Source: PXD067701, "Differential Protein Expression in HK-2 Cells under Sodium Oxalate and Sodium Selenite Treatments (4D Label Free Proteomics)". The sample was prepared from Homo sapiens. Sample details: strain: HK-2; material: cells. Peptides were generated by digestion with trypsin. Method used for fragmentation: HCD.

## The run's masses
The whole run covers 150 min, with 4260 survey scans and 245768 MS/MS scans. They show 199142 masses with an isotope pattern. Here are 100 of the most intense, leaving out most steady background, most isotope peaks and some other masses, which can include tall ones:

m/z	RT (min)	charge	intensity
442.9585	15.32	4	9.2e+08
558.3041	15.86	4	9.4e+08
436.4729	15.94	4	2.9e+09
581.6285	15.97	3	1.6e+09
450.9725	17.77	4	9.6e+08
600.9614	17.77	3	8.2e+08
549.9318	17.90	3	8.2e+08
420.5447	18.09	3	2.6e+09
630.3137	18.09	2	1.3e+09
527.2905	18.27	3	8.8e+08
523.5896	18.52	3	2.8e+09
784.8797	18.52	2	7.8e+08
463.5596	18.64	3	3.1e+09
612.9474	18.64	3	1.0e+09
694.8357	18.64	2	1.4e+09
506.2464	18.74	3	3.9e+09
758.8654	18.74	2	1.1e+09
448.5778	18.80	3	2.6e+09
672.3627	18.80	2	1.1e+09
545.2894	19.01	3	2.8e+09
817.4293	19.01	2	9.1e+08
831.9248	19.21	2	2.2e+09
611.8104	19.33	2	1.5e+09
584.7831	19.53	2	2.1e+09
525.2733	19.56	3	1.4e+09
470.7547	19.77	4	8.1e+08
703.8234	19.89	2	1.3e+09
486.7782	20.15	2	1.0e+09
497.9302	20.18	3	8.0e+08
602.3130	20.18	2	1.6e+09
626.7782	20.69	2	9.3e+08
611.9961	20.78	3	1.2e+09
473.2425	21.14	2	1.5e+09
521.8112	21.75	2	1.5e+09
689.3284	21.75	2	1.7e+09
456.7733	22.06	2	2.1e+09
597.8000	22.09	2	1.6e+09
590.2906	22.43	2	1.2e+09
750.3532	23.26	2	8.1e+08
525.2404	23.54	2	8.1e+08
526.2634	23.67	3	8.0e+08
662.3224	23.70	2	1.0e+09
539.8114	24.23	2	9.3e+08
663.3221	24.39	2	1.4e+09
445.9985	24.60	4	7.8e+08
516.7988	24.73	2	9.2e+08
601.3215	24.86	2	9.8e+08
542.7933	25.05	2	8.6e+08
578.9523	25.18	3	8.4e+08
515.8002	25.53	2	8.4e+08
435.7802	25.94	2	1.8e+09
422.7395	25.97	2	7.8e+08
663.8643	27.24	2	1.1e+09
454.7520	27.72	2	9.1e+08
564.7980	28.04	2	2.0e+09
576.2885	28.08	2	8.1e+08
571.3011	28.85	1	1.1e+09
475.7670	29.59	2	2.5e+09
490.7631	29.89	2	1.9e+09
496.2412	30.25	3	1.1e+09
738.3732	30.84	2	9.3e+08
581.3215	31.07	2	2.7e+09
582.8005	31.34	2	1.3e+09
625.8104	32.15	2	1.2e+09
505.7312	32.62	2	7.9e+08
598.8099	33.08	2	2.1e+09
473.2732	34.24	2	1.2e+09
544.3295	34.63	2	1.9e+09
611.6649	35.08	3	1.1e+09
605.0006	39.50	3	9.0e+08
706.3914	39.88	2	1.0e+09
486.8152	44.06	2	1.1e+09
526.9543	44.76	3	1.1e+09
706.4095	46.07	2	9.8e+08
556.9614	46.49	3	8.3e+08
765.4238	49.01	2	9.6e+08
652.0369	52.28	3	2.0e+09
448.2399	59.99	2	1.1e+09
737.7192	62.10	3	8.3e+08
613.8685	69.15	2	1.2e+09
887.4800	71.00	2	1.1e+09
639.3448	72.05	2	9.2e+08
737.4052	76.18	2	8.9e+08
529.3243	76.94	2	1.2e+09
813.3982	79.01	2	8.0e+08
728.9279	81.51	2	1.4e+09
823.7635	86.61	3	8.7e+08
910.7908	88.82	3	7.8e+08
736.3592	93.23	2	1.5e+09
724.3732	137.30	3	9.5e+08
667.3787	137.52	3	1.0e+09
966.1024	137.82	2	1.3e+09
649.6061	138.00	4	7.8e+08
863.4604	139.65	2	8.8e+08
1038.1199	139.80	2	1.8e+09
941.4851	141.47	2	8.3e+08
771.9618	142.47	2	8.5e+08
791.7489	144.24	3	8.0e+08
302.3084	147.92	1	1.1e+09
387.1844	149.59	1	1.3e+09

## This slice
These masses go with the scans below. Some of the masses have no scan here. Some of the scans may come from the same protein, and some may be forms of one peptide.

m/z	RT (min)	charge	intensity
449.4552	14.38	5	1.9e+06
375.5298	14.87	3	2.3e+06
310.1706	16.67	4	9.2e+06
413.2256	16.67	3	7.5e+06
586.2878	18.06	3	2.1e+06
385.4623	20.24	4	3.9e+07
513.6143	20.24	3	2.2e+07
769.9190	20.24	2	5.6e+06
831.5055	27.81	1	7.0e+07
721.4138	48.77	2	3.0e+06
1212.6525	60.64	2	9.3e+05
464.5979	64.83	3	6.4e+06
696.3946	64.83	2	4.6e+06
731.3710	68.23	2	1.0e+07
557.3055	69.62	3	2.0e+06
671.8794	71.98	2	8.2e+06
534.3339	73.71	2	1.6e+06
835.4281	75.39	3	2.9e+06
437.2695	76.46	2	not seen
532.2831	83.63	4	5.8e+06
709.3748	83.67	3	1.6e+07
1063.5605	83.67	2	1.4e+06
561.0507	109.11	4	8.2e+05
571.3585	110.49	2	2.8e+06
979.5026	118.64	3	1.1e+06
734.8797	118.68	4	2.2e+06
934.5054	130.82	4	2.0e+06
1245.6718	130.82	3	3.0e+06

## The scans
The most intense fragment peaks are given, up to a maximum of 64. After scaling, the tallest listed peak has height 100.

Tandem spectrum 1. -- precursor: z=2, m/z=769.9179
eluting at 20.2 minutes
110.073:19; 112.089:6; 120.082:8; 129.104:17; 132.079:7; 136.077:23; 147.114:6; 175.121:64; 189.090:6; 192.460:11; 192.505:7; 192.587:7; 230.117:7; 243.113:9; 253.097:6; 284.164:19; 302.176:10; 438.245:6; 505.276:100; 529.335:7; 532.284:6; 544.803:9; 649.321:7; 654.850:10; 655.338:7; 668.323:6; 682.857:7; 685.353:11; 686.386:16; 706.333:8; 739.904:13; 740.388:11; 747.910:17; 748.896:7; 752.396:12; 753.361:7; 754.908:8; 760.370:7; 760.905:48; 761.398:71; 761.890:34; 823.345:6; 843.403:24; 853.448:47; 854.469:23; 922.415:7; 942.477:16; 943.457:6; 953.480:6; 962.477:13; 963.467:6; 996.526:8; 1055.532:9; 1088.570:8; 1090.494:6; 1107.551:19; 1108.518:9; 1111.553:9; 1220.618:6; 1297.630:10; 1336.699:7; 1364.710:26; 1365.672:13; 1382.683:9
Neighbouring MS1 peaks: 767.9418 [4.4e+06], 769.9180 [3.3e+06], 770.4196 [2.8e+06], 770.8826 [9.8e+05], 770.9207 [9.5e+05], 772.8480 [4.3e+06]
Peptide call: STLIDRPAPHFER
Estimated probability: 0.99
From: Band 4.1-like protein 2 (EPB41L2, O43491)
Fragment ions: 110.07 [H immonium]; 112.09 [R-NH3 immonium]; 120.08 [F immonium]; 175.12 [y1+]; 189.09 [b2+]; 284.16 [b3-H2O+]; 302.18 [b3+]; 505.28 [y8++]; 544.80 [b10++]; 668.32 [y5-NH3+]; 682.86 [b12++]; 685.35 [y5+]; 686.39 [b6+]; 760.91 [precursor-H2O++]; 761.40 [precursor-NH3++]; 853.45 [y7+]; 854.47 [b8+]; 1107.55 [y9-NH3+]; 1220.62 [y10-NH3+]; 1364.71 [b12+]

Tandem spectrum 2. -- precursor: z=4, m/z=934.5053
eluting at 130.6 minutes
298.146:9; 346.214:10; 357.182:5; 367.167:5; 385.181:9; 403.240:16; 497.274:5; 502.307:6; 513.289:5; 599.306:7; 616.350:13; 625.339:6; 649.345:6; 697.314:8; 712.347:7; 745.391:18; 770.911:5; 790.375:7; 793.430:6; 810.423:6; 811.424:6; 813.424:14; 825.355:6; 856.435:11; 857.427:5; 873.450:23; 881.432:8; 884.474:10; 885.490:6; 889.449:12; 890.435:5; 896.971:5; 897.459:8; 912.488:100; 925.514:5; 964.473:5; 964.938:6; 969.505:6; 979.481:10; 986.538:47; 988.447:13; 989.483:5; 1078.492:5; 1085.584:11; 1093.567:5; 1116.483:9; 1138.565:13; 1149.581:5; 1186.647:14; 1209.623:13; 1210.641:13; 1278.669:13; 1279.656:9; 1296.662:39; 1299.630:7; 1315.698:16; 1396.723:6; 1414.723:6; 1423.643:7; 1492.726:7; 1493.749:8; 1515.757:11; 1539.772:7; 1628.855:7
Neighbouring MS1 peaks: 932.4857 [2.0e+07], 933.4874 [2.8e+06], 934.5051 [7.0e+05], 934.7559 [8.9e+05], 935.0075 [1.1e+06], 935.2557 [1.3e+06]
Peptide call: VVEREEAVPEASPVTQAGASVITVETVIQENVGAQK
Estimated probability: 0.90
From: Band 4.1-like protein 2 (EPB41L2, O43491)
Fragment ions: 346.21 [y3+]; 403.24 [y4+]; 497.27 [internal PVTQA]; 502.31 [y5+]; 599.31 [y6-NH3+]; 616.35 [y6+]; 649.35 [y12-H2O++]; 745.39 [y7+]; 813.42 [b7+]; 856.44 [y8-NH3+]; 873.45 [y8+]; 896.97 [b17++]; 912.49 [b8+]; 969.51 [y9-NH3+]; 986.54 [y9+]; 1085.58 [y10+]; 1138.57 [b10+]; 1186.65 [y11+]; 1209.62 [b11+]; 1210.64 [b24++]; 1278.67 [b12-H2O+]; 1296.66 [b12+]; 1315.70 [y12+]; 1396.72 [y13-H2O+]

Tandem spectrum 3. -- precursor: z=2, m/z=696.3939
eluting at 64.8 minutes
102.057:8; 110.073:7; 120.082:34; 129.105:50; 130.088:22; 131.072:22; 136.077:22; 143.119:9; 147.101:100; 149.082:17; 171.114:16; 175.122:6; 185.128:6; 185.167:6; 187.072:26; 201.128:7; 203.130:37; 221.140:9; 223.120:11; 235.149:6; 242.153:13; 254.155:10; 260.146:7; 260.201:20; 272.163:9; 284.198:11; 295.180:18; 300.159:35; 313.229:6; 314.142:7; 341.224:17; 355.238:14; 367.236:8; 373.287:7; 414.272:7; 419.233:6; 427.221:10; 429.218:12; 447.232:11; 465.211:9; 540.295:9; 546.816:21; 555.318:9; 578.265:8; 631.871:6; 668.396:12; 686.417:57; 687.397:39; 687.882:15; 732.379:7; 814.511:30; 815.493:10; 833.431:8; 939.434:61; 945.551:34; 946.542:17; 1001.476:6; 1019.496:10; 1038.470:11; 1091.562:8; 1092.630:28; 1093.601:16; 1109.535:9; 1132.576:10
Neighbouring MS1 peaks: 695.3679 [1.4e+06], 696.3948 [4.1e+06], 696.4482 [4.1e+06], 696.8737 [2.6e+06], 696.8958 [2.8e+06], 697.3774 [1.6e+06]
Peptide call: EGIFMKPSELLK
Estimated probability: 0.99
From: Stromal cell-derived factor 2 (SDF2, Q99470)
Fragment ions: 102.06 [a1+]; 120.08 [F immonium]; 129.11 [y1-H2O+]; 130.09 [y1-NH3+]; 187.07 [b2+]; 260.20 [y2+]; 272.16 [a3+]; 300.16 [b3+]; 373.29 [y3+]; 419.23 [a4+]; 427.22 [internal PSEL]; 429.22 [b4-H2O+]; 447.23 [b4+]; 546.82 [y9++]; 578.27 [b5+]; 631.87 [y11++]; 668.40 [y6-H2O+]; 686.42 [y6+]; 687.40 [precursor-H2O++]; 687.88 [precursor-NH3++]; 814.51 [y7+]; 945.55 [y8+]; 1001.48 [b9-H2O+]; 1019.50 [b9+]; 1092.63 [y9+]; 1132.58 [b10+]

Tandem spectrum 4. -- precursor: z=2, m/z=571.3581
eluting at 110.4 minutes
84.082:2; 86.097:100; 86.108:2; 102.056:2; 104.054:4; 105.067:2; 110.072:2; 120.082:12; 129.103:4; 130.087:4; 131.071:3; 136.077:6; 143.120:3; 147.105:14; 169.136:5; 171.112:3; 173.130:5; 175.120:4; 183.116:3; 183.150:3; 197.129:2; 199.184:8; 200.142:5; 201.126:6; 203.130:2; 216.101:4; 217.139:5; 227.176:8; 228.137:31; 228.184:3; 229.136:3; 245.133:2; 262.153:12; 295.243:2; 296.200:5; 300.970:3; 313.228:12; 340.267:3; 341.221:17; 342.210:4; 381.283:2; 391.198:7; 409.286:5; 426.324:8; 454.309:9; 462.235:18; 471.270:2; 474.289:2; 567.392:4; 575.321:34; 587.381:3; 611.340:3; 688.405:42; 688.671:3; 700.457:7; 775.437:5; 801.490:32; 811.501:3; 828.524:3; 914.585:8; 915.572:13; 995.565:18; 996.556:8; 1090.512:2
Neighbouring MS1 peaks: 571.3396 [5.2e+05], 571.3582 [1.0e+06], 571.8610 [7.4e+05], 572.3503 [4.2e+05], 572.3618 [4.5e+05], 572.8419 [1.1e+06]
Peptide call: GGLLLLLAESR
Estimated probability: 0.99
From: Surfeit locus protein 4 (SURF4, O15260)
Fragment ions: 86.10 [L/I immonium]; 102.06 [E immonium]; 175.12 [y1+]; 199.18 [internal LL-CO]; 200.14 [a3+]; 227.18 [internal LL]; 228.14 [b3+]; 262.15 [y2+]; 313.23 [a4+]; 341.22 [b4+]; 391.20 [y3+]; 454.31 [b5+]; 462.24 [y4+]; 567.39 [b6+]; 575.32 [y5+]; 688.41 [y6+]; 801.49 [y7+]; 914.59 [y8+]

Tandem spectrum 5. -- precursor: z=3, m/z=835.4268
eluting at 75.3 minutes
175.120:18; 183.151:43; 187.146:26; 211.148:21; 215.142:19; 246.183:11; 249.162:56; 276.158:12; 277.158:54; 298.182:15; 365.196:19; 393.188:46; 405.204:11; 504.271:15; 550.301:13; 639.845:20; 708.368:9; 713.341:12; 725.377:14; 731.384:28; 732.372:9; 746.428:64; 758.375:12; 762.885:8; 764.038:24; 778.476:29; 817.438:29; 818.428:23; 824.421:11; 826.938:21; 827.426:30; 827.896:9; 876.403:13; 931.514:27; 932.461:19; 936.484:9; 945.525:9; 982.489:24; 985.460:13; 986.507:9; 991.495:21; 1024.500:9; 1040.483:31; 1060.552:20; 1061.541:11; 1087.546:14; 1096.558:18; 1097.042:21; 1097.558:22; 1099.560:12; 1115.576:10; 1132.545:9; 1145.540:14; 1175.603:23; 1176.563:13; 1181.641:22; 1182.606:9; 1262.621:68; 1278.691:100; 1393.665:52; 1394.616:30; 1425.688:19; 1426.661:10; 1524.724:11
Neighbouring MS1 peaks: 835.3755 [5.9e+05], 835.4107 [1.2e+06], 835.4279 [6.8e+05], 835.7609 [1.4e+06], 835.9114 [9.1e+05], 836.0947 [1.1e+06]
Peptide call: ITPLSLQTQGSS(ph)HETLNIVEEK
Estimated probability: 0.40
Not ruled out: ITPLSLQTQGS(ph)SHETLNIVEEK - 0.30; ITPLSLQT(ph)QGSSHETLNIVEEK - 0.05; ITPLSLQTQGSSHET(ph)LNIVEEK - 0.05
Same sequence; the site is what is uncertain.
From: Band 4.1-like protein 2 (EPB41L2, O43491)
Fragment ions for the first candidate: 187.15 [a2+]; 215.14 [b2+]; 276.16 [y2+]; 405.20 [y3+]; 504.27 [y4+]; 731.38 [y6+]; 764.04 [y20+++]; 827.43 [y15-H3PO4++]; 876.40 [y15++]; 945.53 [y8+]; 991.50 [y18-H3PO4++]; 1040.48 [y18++]; 1096.56 [y20-H3PO4++]; 1097.04 [y19++]; 1145.54 [y20++]

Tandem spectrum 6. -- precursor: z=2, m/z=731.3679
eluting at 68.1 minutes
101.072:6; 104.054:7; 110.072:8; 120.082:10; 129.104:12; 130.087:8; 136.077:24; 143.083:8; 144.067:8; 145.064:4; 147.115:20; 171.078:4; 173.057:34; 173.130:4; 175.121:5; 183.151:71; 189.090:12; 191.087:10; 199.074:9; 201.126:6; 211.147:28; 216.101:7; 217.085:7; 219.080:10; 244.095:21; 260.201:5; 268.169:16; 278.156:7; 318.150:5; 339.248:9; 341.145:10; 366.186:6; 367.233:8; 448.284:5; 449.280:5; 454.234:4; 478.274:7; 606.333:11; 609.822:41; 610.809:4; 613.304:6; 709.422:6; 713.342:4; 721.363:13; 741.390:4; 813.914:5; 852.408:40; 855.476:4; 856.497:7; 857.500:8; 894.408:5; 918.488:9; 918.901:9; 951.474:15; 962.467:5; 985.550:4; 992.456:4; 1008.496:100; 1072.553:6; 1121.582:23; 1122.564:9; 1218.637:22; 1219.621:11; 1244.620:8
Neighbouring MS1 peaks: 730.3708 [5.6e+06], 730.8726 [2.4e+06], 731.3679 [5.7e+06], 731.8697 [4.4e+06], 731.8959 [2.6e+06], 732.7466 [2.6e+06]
Peptide call: DGAPIGVMDQSLMK
Estimated probability: 0.99
From: Band 4.1-like protein 2 (EPB41L2, O43491)
Fragment ions: 101.07 [Q immonium]; 104.05 [M immonium]; 129.10 [y1-H2O+]; 130.09 [y1-NH3+]; 145.06 [a2+]; 147.12 [y1+]; 173.06 [b2+]; 173.13 [internal SL-CO]; 183.15 [internal PI-CO]; 201.13 [internal SL]; 211.15 [internal PI]; 216.10 [a3+]; 244.10 [b3+]; 268.17 [internal PIG]; 278.16 [y2+]; 341.15 [b4+]; 454.23 [b5+]; 478.27 [y4+]; 606.33 [y5+]; 609.82 [y11++]; 613.30 [internal PIGVMD]; 721.36 [y6+]; 852.41 [y7+]; 951.47 [y8+]; 1008.50 [y9+]; 1121.58 [y10+]; 1218.64 [y11+]

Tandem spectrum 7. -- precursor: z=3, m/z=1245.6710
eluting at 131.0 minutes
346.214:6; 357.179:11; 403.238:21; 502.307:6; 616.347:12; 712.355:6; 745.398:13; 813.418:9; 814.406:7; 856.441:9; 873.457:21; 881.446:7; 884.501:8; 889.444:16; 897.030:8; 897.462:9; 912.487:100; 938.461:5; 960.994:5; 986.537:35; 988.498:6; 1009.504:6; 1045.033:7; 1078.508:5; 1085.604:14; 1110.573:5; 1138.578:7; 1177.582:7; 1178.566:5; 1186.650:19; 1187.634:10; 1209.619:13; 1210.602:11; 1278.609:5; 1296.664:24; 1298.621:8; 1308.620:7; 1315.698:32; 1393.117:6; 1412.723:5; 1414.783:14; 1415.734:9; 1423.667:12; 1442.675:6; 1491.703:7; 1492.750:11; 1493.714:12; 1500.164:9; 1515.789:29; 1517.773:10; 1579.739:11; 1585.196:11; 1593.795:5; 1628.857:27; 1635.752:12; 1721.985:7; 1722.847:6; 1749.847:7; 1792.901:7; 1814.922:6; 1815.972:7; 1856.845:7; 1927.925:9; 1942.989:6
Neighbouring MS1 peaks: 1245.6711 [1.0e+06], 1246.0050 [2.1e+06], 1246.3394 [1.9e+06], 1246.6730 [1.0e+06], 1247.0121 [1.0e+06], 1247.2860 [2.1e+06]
Same neutral mass as scan 2, at another charge and at about the same time. The peaks in common include that scan's y5+, y6+, y7+, y8+, y9+, y10+, y11+ and y12+.
Peptide call: VVEREEAVPEASPVTQAGASVITVETVIQENVGAQK
Estimated probability: 0.99
From: Band 4.1-like protein 2 (EPB41L2, O43491)
Fragment ions: 346.21 [y3+]; 403.24 [y4+]; 502.31 [y5+]; 616.35 [y6+]; 745.40 [y7+]; 813.42 [b7+]; 873.46 [y8+]; 912.49 [b8+]; 960.99 [b19++]; 986.54 [y9+]; 1045.03 [b21-H2O++]; 1085.60 [y10+]; 1110.57 [b22++]; 1138.58 [b10+]; 1186.65 [y11+]; 1209.62 [b11+]; 1278.61 [b12-H2O+]; 1296.66 [b12+]; 1315.70 [y12+]; 1414.78 [y13+]; 1492.75 [b14+]; 1515.79 [y14+]; 1593.80 [b15+]; 1628.86 [y15+]; 1792.90 [b17+]

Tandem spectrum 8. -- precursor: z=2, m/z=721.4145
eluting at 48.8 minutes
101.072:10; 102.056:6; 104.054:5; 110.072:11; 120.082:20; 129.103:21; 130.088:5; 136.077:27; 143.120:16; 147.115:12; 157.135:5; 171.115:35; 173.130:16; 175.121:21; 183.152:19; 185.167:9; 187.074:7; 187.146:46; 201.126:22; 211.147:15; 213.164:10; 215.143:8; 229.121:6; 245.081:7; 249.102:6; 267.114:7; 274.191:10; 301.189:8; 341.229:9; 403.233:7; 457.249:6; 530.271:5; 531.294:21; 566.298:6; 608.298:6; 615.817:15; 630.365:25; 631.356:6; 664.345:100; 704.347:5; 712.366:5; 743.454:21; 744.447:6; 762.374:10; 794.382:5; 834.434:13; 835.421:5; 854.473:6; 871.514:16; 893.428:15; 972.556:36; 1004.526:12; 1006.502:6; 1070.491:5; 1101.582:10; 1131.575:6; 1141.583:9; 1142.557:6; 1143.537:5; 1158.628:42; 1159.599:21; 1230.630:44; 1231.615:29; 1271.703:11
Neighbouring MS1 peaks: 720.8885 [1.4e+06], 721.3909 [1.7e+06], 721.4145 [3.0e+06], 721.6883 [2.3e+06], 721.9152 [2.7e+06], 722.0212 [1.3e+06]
Peptide call: VALGETQLVQEVR
Estimated probability: 0.99
From: Probable RNA-binding protein 19 (RBM19, Q9Y4C8)
Fragment ions: 101.07 [Q immonium]; 102.06 [E immonium]; 143.12 [a2+]; 171.12 [b2+]; 175.12 [y1+]; 274.19 [y2+]; 341.23 [b4+]; 403.23 [y3+]; 531.29 [y4+]; 630.37 [y5+]; 743.45 [y6+]; 854.47 [y7-NH3+]; 871.51 [y7+]; 972.56 [y8+]; 1141.58 [y10-NH3+]; 1158.63 [y10+]; 1271.70 [y11+]

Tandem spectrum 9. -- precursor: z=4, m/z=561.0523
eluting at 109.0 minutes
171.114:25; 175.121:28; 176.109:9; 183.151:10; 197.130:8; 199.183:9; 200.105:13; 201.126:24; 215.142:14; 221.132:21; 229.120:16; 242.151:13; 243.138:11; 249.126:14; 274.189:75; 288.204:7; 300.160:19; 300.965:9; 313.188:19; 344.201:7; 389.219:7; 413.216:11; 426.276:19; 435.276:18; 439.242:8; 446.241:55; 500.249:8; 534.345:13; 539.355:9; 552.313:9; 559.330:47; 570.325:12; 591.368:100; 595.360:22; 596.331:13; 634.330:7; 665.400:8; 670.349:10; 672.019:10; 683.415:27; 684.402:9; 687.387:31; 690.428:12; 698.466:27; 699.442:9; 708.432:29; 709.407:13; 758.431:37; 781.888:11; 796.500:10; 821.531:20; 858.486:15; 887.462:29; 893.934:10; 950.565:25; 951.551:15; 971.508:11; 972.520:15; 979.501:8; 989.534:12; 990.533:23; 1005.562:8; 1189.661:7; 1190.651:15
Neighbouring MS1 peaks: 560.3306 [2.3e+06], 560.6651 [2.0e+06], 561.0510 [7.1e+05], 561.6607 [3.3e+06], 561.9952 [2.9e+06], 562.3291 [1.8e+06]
Peptide call: VELLSHFGSEHFC(cam)PLSLIR
Estimated probability: 0.90
From: SUN domain-containing ossification factor (SUCO, Q9UBS9)
Fragment ions: 175.12 [y1+]; 201.13 [a2+]; 229.12 [b2+]; 288.20 [y2+]; 698.47 [y6+]; 781.89 [y13++]; 858.49 [y7+]; 893.93 [y15++]; 1005.56 [y8+]

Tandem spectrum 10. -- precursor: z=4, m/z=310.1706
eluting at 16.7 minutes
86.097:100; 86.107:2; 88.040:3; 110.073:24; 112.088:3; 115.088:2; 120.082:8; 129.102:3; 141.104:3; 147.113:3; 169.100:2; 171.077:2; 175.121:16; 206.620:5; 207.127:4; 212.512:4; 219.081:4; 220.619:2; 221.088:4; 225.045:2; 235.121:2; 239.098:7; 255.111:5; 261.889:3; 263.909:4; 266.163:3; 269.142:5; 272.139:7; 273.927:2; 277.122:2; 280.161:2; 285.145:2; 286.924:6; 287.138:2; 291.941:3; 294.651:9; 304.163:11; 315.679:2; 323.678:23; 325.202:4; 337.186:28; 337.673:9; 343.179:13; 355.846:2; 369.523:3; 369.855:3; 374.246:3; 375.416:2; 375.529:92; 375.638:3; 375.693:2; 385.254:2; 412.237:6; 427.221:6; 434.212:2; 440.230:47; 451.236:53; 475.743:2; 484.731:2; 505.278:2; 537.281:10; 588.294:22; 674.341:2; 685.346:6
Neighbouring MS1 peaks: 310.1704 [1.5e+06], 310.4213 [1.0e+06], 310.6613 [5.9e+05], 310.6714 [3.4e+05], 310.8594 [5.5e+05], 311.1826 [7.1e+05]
Against scan 1, this peptide measures about 301.17 Da lighter. The peaks in common include scan 1's y1+, y5+ and y8++.
Peptide call: IDRPAPHFER
Estimated probability: 0.99
From: Band 4.1-like protein 2 (EPB41L2, O43491) (or a close relative)
Fragment ions: 86.10 [L/I immonium]; 88.04 [D immonium]; 110.07 [H immonium]; 112.09 [R-NH3 immonium]; 120.08 [F immonium]; 141.10 [internal PA-CO]; 169.10 [internal PA]; 175.12 [y1+]; 207.13 [internal PH-CO]; 235.12 [internal PH]; 272.14 [internal DR]; 277.12 [internal FE]; 285.15 [y7+++]; 287.14 [y2-NH3+]; 294.65 [y4++]; 304.16 [y2+]; 325.20 [internal RPA]; 337.19 [y8+++]; 343.18 [y5++]; 375.53 [y9+++]; 427.22 [y7++]; 434.21 [y3-NH3+]; 440.23 [internal DRPA]; 451.24 [y3+]; 505.28 [y8++]; 588.29 [y4+]; 685.35 [y5+]

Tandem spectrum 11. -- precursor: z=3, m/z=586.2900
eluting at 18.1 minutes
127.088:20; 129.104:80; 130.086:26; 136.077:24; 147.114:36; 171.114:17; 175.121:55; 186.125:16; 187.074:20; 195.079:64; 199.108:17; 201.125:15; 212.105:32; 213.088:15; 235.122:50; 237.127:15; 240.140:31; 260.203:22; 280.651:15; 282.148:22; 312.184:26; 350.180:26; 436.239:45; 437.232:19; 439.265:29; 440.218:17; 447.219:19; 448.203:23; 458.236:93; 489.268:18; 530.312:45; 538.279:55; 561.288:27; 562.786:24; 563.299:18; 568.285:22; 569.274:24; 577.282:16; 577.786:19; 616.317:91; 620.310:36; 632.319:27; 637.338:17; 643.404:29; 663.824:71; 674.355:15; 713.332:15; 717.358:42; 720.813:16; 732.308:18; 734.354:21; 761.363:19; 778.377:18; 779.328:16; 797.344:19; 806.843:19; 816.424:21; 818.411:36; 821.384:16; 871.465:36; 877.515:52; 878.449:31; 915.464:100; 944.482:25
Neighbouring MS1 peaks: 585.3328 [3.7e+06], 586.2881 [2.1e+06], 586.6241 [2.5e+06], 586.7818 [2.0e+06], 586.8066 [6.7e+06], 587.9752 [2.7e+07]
Peptide call: QAQHLAETGSNMNDLK
Estimated probability: 0.90
From: Superkiller complex protein 3 (SKIC3, Q6PGP7)
Fragment ions: 129.10 [y1-H2O+]; 130.09 [y1-NH3+]; 147.11 [y1+]; 280.65 [b5-H2O++]; 440.22 [b8++]; 448.20 [b4-NH3+]; 489.27 [y4+]; 561.29 [b5-NH3+]; 569.27 [b11++]; 620.31 [y5+]; 632.32 [b6-NH3+]; 734.35 [y6+]; 761.36 [b7-NH3+]; 778.38 [b7+]; 797.34 [b15-NH3++]; 821.38 [y7+]

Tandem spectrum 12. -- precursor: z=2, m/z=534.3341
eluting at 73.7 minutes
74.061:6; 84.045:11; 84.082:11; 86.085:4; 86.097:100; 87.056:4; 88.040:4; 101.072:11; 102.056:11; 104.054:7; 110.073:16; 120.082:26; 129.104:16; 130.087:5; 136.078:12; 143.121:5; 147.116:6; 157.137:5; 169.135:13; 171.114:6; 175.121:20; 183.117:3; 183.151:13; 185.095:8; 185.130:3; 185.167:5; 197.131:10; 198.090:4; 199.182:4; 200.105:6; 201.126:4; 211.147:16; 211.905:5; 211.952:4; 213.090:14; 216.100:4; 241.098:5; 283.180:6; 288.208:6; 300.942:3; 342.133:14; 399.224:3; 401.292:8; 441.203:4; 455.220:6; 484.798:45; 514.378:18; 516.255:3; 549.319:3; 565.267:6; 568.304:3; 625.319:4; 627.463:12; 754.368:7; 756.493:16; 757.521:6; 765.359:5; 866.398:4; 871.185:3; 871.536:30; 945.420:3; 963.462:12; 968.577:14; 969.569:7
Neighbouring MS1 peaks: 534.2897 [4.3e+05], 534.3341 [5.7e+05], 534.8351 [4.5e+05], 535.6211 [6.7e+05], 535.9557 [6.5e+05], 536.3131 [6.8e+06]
Peptide call: VPDEIILLR
Estimated probability: 0.99
From: Leucine-rich repeat-containing protein 40 (LRRC40, Q9H9A6)
Fragment ions: 84.05 [E-H2O immonium]; 86.10 [L/I immonium]; 88.04 [D immonium]; 102.06 [E immonium]; 169.14 [a2+]; 175.12 [y1+]; 185.10 [internal PD-CO]; 197.13 [b2+]; 213.09 [internal PD]; 288.21 [y2+]; 342.13 [internal PDE]; 401.29 [y3+]; 441.20 [b4+]; 455.22 [internal PDEI]; 484.80 [y8++]; 514.38 [y4+]; 568.30 [internal PDEII]; 627.46 [y5+]; 871.54 [y7+]

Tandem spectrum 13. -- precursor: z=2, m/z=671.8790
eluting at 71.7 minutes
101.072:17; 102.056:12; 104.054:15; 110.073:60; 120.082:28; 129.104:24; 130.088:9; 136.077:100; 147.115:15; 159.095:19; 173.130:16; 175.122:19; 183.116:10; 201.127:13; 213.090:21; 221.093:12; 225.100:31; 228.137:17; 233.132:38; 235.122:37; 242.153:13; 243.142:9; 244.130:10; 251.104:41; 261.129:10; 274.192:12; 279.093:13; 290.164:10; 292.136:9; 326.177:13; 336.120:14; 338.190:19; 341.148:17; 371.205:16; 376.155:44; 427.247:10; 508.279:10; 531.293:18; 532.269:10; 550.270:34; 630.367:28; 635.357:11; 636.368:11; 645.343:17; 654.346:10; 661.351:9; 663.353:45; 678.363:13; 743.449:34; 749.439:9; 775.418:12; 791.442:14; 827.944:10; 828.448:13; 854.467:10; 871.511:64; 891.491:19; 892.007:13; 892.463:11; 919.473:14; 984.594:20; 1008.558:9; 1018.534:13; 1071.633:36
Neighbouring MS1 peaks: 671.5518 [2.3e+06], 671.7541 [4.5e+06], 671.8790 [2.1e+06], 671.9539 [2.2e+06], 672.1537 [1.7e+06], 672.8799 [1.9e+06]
Against scan 8, this peptide measures about 99.07 Da lighter. Recurring here: scan 8's y1+, y2+, y4+, y5+, y6+ and y7+. Shifted by that mass: scan 8's b4+ to 242.15 (b3+ here).
Peptide call: ALGETQLVQEVR
Estimated probability: 0.99
From: Probable RNA-binding protein 19 (RBM19, Q9Y4C8)
Fragment ions: 101.07 [Q immonium]; 102.06 [E immonium]; 175.12 [y1+]; 242.15 [b3+]; 274.19 [y2+]; 531.29 [y4+]; 630.37 [y5+]; 636.37 [y11++]; 743.45 [y6+]; 871.51 [y7+]

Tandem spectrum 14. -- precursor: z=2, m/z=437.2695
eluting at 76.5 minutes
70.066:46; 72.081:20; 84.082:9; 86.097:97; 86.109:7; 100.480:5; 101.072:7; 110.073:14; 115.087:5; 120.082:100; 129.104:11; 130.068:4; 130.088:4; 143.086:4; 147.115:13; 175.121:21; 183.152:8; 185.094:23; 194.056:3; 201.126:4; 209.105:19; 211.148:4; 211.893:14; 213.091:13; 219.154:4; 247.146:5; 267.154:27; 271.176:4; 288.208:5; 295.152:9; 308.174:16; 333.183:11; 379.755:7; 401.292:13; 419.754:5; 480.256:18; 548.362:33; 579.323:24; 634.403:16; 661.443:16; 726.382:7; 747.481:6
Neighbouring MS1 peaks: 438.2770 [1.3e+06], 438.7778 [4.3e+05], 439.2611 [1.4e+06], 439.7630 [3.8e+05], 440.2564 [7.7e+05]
Peptide call: DPLFIIR
Estimated probability: 0.99
From: Pre-mRNA-splicing factor CWC25 homolog (CWC25, Q9NXE8)
Fragment ions: 70.07 [P immonium]; 86.10 [L/I immonium]; 120.08 [F immonium]; 175.12 [y1+]; 183.15 [internal PL-CO]; 185.09 [a2+]; 211.15 [internal PL]; 213.09 [b2+]; 288.21 [y2+]; 379.76 [y6++]; 401.29 [y3+]; 548.36 [y4+]; 661.44 [y5+]

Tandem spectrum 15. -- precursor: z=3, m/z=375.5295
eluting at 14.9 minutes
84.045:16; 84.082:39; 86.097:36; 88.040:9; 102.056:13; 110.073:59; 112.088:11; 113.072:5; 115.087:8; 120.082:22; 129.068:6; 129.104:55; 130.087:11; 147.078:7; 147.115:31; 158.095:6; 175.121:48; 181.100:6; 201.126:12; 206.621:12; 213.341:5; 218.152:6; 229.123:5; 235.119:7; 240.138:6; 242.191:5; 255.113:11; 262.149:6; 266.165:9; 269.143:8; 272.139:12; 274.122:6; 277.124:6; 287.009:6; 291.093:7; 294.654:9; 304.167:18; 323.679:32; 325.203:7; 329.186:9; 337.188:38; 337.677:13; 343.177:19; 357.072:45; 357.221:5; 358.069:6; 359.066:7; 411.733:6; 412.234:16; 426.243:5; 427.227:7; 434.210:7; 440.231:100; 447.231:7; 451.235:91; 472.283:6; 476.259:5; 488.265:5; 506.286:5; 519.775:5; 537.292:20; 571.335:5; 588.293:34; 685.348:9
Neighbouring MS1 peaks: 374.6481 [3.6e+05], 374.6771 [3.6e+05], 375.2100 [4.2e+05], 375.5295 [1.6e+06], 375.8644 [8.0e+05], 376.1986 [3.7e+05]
Against scan 10, this peptide measures about 113.09 Da lighter. Recurring here: that scan's y2+, y3+, y4+, y4++, y5+, y5++, y7++ and y8+++.
Peptide call: DRPAPHFER
Estimated probability: 0.99
From: Band 4.1-like protein 2 (EPB41L2, O43491) (or a close relative)
Fragment ions: 84.05 [E-H2O immonium]; 88.04 [a1+]; 102.06 [E immonium]; 110.07 [H immonium]; 112.09 [R-NH3 immonium]; 120.08 [F immonium]; 158.10 [y1-NH3+]; 175.12 [y1+]; 255.11 [b2-NH3+]; 269.14 [b5++]; 272.14 [b2+]; 277.12 [internal FE]; 294.65 [y4++]; 304.17 [y2+]; 325.20 [internal RPA]; 337.19 [y8+++]; 337.68 [b6++]; 343.18 [y5++]; 412.23 [a4+]; 427.23 [y7++]; 434.21 [y3-NH3+]; 440.23 [b4+]; 451.24 [y3+]; 537.29 [b5+]; 588.29 [y4+]; 685.35 [y5+]

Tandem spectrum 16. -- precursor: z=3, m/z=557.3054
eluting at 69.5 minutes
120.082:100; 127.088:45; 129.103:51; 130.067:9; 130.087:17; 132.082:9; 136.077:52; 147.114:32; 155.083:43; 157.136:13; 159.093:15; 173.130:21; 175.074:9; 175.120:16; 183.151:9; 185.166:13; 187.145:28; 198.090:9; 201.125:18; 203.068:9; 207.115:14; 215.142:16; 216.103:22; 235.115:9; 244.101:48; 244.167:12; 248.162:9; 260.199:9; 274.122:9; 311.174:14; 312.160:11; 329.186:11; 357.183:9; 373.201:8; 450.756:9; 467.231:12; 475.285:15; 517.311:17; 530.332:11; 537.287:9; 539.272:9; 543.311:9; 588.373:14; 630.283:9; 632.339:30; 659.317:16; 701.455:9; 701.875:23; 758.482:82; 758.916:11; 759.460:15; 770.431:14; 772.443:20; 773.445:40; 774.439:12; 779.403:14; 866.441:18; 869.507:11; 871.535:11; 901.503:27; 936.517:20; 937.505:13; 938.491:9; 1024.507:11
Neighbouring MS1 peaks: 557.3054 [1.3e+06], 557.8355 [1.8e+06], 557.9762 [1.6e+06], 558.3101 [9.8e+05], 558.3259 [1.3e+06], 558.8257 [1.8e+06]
Peptide call: GPLSELHYPIDSLTK
Estimated probability: 0.99
From: Probable RNA-binding protein 19 (RBM19, Q9Y4C8)
Fragment ions: 127.09 [a2+]; 129.10 [y1-H2O+]; 130.09 [y1-NH3+]; 136.08 [Y immonium]; 147.11 [y1+]; 155.08 [b2+]; 248.16 [y2+]; 467.23 [internal SELH]; 537.29 [y9++]; 701.88 [y12++]; 773.45 [y7+]; 936.52 [y8+]

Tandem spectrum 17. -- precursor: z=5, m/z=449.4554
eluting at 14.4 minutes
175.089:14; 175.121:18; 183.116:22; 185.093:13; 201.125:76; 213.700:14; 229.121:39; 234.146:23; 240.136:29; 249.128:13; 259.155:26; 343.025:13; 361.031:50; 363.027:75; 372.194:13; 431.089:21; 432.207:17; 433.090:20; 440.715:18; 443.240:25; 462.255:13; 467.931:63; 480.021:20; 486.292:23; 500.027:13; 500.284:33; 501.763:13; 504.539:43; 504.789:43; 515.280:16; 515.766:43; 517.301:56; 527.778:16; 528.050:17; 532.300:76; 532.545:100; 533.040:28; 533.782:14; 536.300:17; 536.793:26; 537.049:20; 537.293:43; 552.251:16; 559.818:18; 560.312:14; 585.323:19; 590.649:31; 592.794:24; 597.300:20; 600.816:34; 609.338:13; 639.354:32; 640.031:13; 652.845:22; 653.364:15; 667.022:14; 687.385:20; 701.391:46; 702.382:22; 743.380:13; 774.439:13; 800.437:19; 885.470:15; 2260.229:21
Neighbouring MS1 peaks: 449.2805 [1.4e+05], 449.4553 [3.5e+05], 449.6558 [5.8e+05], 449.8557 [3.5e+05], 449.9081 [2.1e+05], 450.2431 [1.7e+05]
Peptide call: VEVKEEKPSVSKEEKPSVSK
Estimated probability: 0.90
From: Band 4.1-like protein 2 (EPB41L2, O43491)
Fragment ions: 201.13 [a2+]; 229.12 [b2+]; 234.15 [y2+]; 259.16 [y5++]; 443.24 [y8-H2O++]; 467.93 [y13+++]; 500.28 [y5-NH3+]; 517.30 [y5+]; 559.82 [y10++]; 585.32 [b5+]; 600.82 [y11-NH3++]; 609.34 [y11++]; 639.35 [y17+++]; 652.85 [y12++]; 701.39 [y13++]; 774.44 [y7+]; 885.47 [y8-H2O+]

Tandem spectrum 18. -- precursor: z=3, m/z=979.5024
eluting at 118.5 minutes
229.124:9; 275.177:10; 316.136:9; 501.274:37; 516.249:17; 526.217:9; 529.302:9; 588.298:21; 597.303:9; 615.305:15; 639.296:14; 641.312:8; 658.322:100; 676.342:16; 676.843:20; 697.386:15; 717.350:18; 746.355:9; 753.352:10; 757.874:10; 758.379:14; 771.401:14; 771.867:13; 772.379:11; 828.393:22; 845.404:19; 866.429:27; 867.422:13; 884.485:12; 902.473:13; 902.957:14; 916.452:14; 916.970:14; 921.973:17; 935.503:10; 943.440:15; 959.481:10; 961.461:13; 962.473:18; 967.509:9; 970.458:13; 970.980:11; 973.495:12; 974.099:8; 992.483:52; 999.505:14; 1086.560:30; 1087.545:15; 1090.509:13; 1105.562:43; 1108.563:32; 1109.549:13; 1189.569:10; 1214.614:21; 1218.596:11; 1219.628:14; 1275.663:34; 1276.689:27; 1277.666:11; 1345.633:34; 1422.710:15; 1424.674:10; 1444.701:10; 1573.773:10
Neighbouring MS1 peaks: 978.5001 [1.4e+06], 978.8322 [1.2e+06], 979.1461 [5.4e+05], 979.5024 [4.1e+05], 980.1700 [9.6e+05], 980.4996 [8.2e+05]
Peptide call: VC(cam)EHLNLLEKDYFGLLFQESPEQK
Estimated probability: 0.99
From: Band 4.1-like protein 2 (EPB41L2, O43491)
Fragment ions: 275.18 [y2+]; 501.27 [y4+]; 526.22 [b4+]; 588.30 [y5+]; 639.30 [b5+]; 676.34 [b11++]; 676.84 [b11++ M+1]; 717.35 [y6+]; 753.35 [b6+]; 757.87 [b12++]; 758.38 [b12++ M+1]; 828.39 [y7-NH3+]; 845.40 [y7+]; 866.43 [b7+]; 916.45 [b15++]; 962.47 [b8-NH3+]; 970.46 [y16-H2O++]; 970.98 [y16-NH3++]; 973.50 [precursor-H2O+++]; 992.48 [y8+]; 1087.55 [y9-H2O+]; 1105.56 [y9+]; 1108.56 [b9+]; 1218.60 [b20++]; 1219.63 [b10-NH3+]; 1275.66 [y11+]; 1422.71 [y12+]

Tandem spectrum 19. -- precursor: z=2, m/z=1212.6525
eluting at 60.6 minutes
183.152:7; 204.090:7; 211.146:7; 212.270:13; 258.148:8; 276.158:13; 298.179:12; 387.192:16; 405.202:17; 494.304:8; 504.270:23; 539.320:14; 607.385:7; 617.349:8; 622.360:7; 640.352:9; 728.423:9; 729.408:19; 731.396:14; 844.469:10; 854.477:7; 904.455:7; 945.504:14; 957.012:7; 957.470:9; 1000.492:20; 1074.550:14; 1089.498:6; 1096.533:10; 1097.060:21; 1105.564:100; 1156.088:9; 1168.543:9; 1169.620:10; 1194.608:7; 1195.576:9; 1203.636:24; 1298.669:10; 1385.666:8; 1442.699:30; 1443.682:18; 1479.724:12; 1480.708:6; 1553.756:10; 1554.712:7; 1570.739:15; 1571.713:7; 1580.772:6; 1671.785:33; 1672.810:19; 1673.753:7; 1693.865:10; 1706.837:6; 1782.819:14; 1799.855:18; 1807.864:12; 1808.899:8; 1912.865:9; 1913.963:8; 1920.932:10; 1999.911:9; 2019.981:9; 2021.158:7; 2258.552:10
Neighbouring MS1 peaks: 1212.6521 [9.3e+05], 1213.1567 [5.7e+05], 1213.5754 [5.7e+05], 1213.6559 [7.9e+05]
Peptide call: ITPLSLQTQGSSHETLNIVEEK
Estimated probability: 0.99
From: Band 4.1-like protein 2 (EPB41L2, O43491)
Fragment ions: 258.15 [y2-H2O+]; 276.16 [y2+]; 387.19 [y3-H2O+]; 405.20 [y3+]; 494.30 [b5-H2O+]; 504.27 [y4+]; 607.39 [b6-H2O+]; 617.35 [y5+]; 731.40 [y6+]; 844.47 [y7+]; 854.48 [b8+]; 904.46 [b17++]; 945.50 [y8+]; 1000.49 [y18++]; 1074.55 [y9+]; 1097.06 [y20-NH3++]; 1105.56 [y20++]; 1156.09 [y21++]; 1194.61 [y10-NH3+]; 1203.64 [precursor-H2O++]; 1298.67 [y11+]; 1385.67 [y12+]; 1442.70 [y13+]; 1479.72 [b14+]; 1553.76 [y14-NH3+]; 1570.74 [y14+]; 1580.77 [b15+]; 1671.79 [y15+]; 1693.87 [b16+]; 1782.82 [y16-NH3+]; 1799.86 [y16+]

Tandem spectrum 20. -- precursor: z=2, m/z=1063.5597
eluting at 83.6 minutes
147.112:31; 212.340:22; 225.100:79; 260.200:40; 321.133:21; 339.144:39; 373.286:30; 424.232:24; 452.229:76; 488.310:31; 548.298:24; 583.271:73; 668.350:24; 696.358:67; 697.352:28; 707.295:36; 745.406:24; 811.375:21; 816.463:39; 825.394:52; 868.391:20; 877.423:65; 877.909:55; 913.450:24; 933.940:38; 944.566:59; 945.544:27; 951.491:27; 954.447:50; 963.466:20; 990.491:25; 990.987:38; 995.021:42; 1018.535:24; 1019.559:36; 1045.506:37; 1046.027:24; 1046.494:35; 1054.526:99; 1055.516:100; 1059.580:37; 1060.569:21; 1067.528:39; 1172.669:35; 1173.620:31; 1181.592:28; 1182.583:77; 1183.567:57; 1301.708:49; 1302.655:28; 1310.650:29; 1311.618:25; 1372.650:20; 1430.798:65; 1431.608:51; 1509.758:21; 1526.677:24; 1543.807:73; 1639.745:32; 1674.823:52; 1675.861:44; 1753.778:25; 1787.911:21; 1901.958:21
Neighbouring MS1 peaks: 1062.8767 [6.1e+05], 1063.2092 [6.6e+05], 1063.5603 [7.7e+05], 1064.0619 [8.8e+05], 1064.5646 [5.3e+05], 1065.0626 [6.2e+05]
Peptide call: HSNLMLEELDKAQEDILK
Estimated probability: 0.98
From: Band 4.1-like protein 2 (EPB41L2, O43491)
Fragment ions: 147.11 [y1+]; 225.10 [b2+]; 260.20 [y2+]; 321.13 [b3-H2O+]; 339.14 [b3+]; 373.29 [y3+]; 424.23 [a4+]; 452.23 [b4+]; 488.31 [y4+]; 583.27 [b5+]; 696.36 [b6+]; 745.41 [y6+]; 811.38 [b14-NH3++]; 816.46 [y7+]; 825.39 [b7+]; 868.39 [b15-H2O++]; 877.42 [b15++]; 933.94 [b16++]; 944.57 [y8+]; 951.49 [y16++]; 954.45 [b8+]; 990.49 [b17++]; 990.99 [b17++ M+1]; 995.02 [y17++]; 1054.53 [precursor-H2O++]; 1059.58 [y9+]; 1067.53 [b9+]; 1172.67 [y10+]; 1301.71 [y11+]; 1310.65 [b11+]; 1509.76 [b13+]; 1543.81 [y13+]; 1753.78 [b15+]; 1787.91 [y15+]; 1901.96 [y16+]

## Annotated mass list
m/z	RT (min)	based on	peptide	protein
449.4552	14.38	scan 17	VEVKEEKPSVSKEEKPSVSK	EPB41L2
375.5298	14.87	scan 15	DRPAPHFER	EPB41L2 (or a close relative)
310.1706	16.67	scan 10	IDRPAPHFER	EPB41L2 (or a close relative)
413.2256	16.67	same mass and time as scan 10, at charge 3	IDRPAPHFER	EPB41L2 (or a close relative)
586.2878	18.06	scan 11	QAQHLAETGSNMNDLK	SKIC3
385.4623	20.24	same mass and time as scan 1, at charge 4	STLIDRPAPHFER	EPB41L2
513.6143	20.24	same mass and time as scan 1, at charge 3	STLIDRPAPHFER	EPB41L2
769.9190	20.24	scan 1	STLIDRPAPHFER	EPB41L2
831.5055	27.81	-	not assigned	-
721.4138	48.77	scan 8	VALGETQLVQEVR	RBM19
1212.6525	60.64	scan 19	ITPLSLQTQGSSHETLNIVEEK	EPB41L2
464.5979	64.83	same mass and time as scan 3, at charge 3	EGIFMKPSELLK	SDF2
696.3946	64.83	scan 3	EGIFMKPSELLK	SDF2
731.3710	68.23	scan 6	DGAPIGVMDQSLMK	EPB41L2
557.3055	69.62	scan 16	GPLSELHYPIDSLTK	RBM19
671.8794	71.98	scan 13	ALGETQLVQEVR	RBM19
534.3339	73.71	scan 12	VPDEIILLR	LRRC40
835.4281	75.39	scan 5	ITPLSLQTQGSS(ph)HETLNIVEEK (site uncertain)	EPB41L2
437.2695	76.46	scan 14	DPLFIIR	CWC25
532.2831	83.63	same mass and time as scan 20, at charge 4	HSNLMLEELDKAQEDILK	EPB41L2
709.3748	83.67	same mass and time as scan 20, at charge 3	HSNLMLEELDKAQEDILK	EPB41L2
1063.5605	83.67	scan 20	HSNLMLEELDKAQEDILK	EPB41L2
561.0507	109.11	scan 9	VELLSHFGSEHFC(cam)PLSLIR	SUCO
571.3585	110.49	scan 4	GGLLLLLAESR	SURF4
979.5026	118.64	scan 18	VC(cam)EHLNLLEKDYFGLLFQESPEQK	EPB41L2
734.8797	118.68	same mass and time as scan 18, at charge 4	VC(cam)EHLNLLEKDYFGLLFQESPEQK	EPB41L2
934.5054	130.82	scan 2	VVEREEAVPEASPVTQAGASVITVETVIQENVGAQK	EPB41L2
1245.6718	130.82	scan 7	VVEREEAVPEASPVTQAGASVITVETVIQENVGAQK	EPB41L2

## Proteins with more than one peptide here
- Scans 1, 2, 5, 6, 7, 10, 15, 17, 18, 19 and 20: 9 peptides of Band 4.1-like protein 2 (EPB41L2, O43491). These scans cover residues 141-160, 247-270, 529-541, 552-565, 626-643, 672-693 and 787-822 of its 1005 residues. 2 of the peptides could also come from a close relative.
- Scans 8, 13 and 16: 3 peptides of Probable RNA-binding protein 19 (RBM19, Q9Y4C8). These scans cover residues 426-440 and 552-564 of its 960 residues.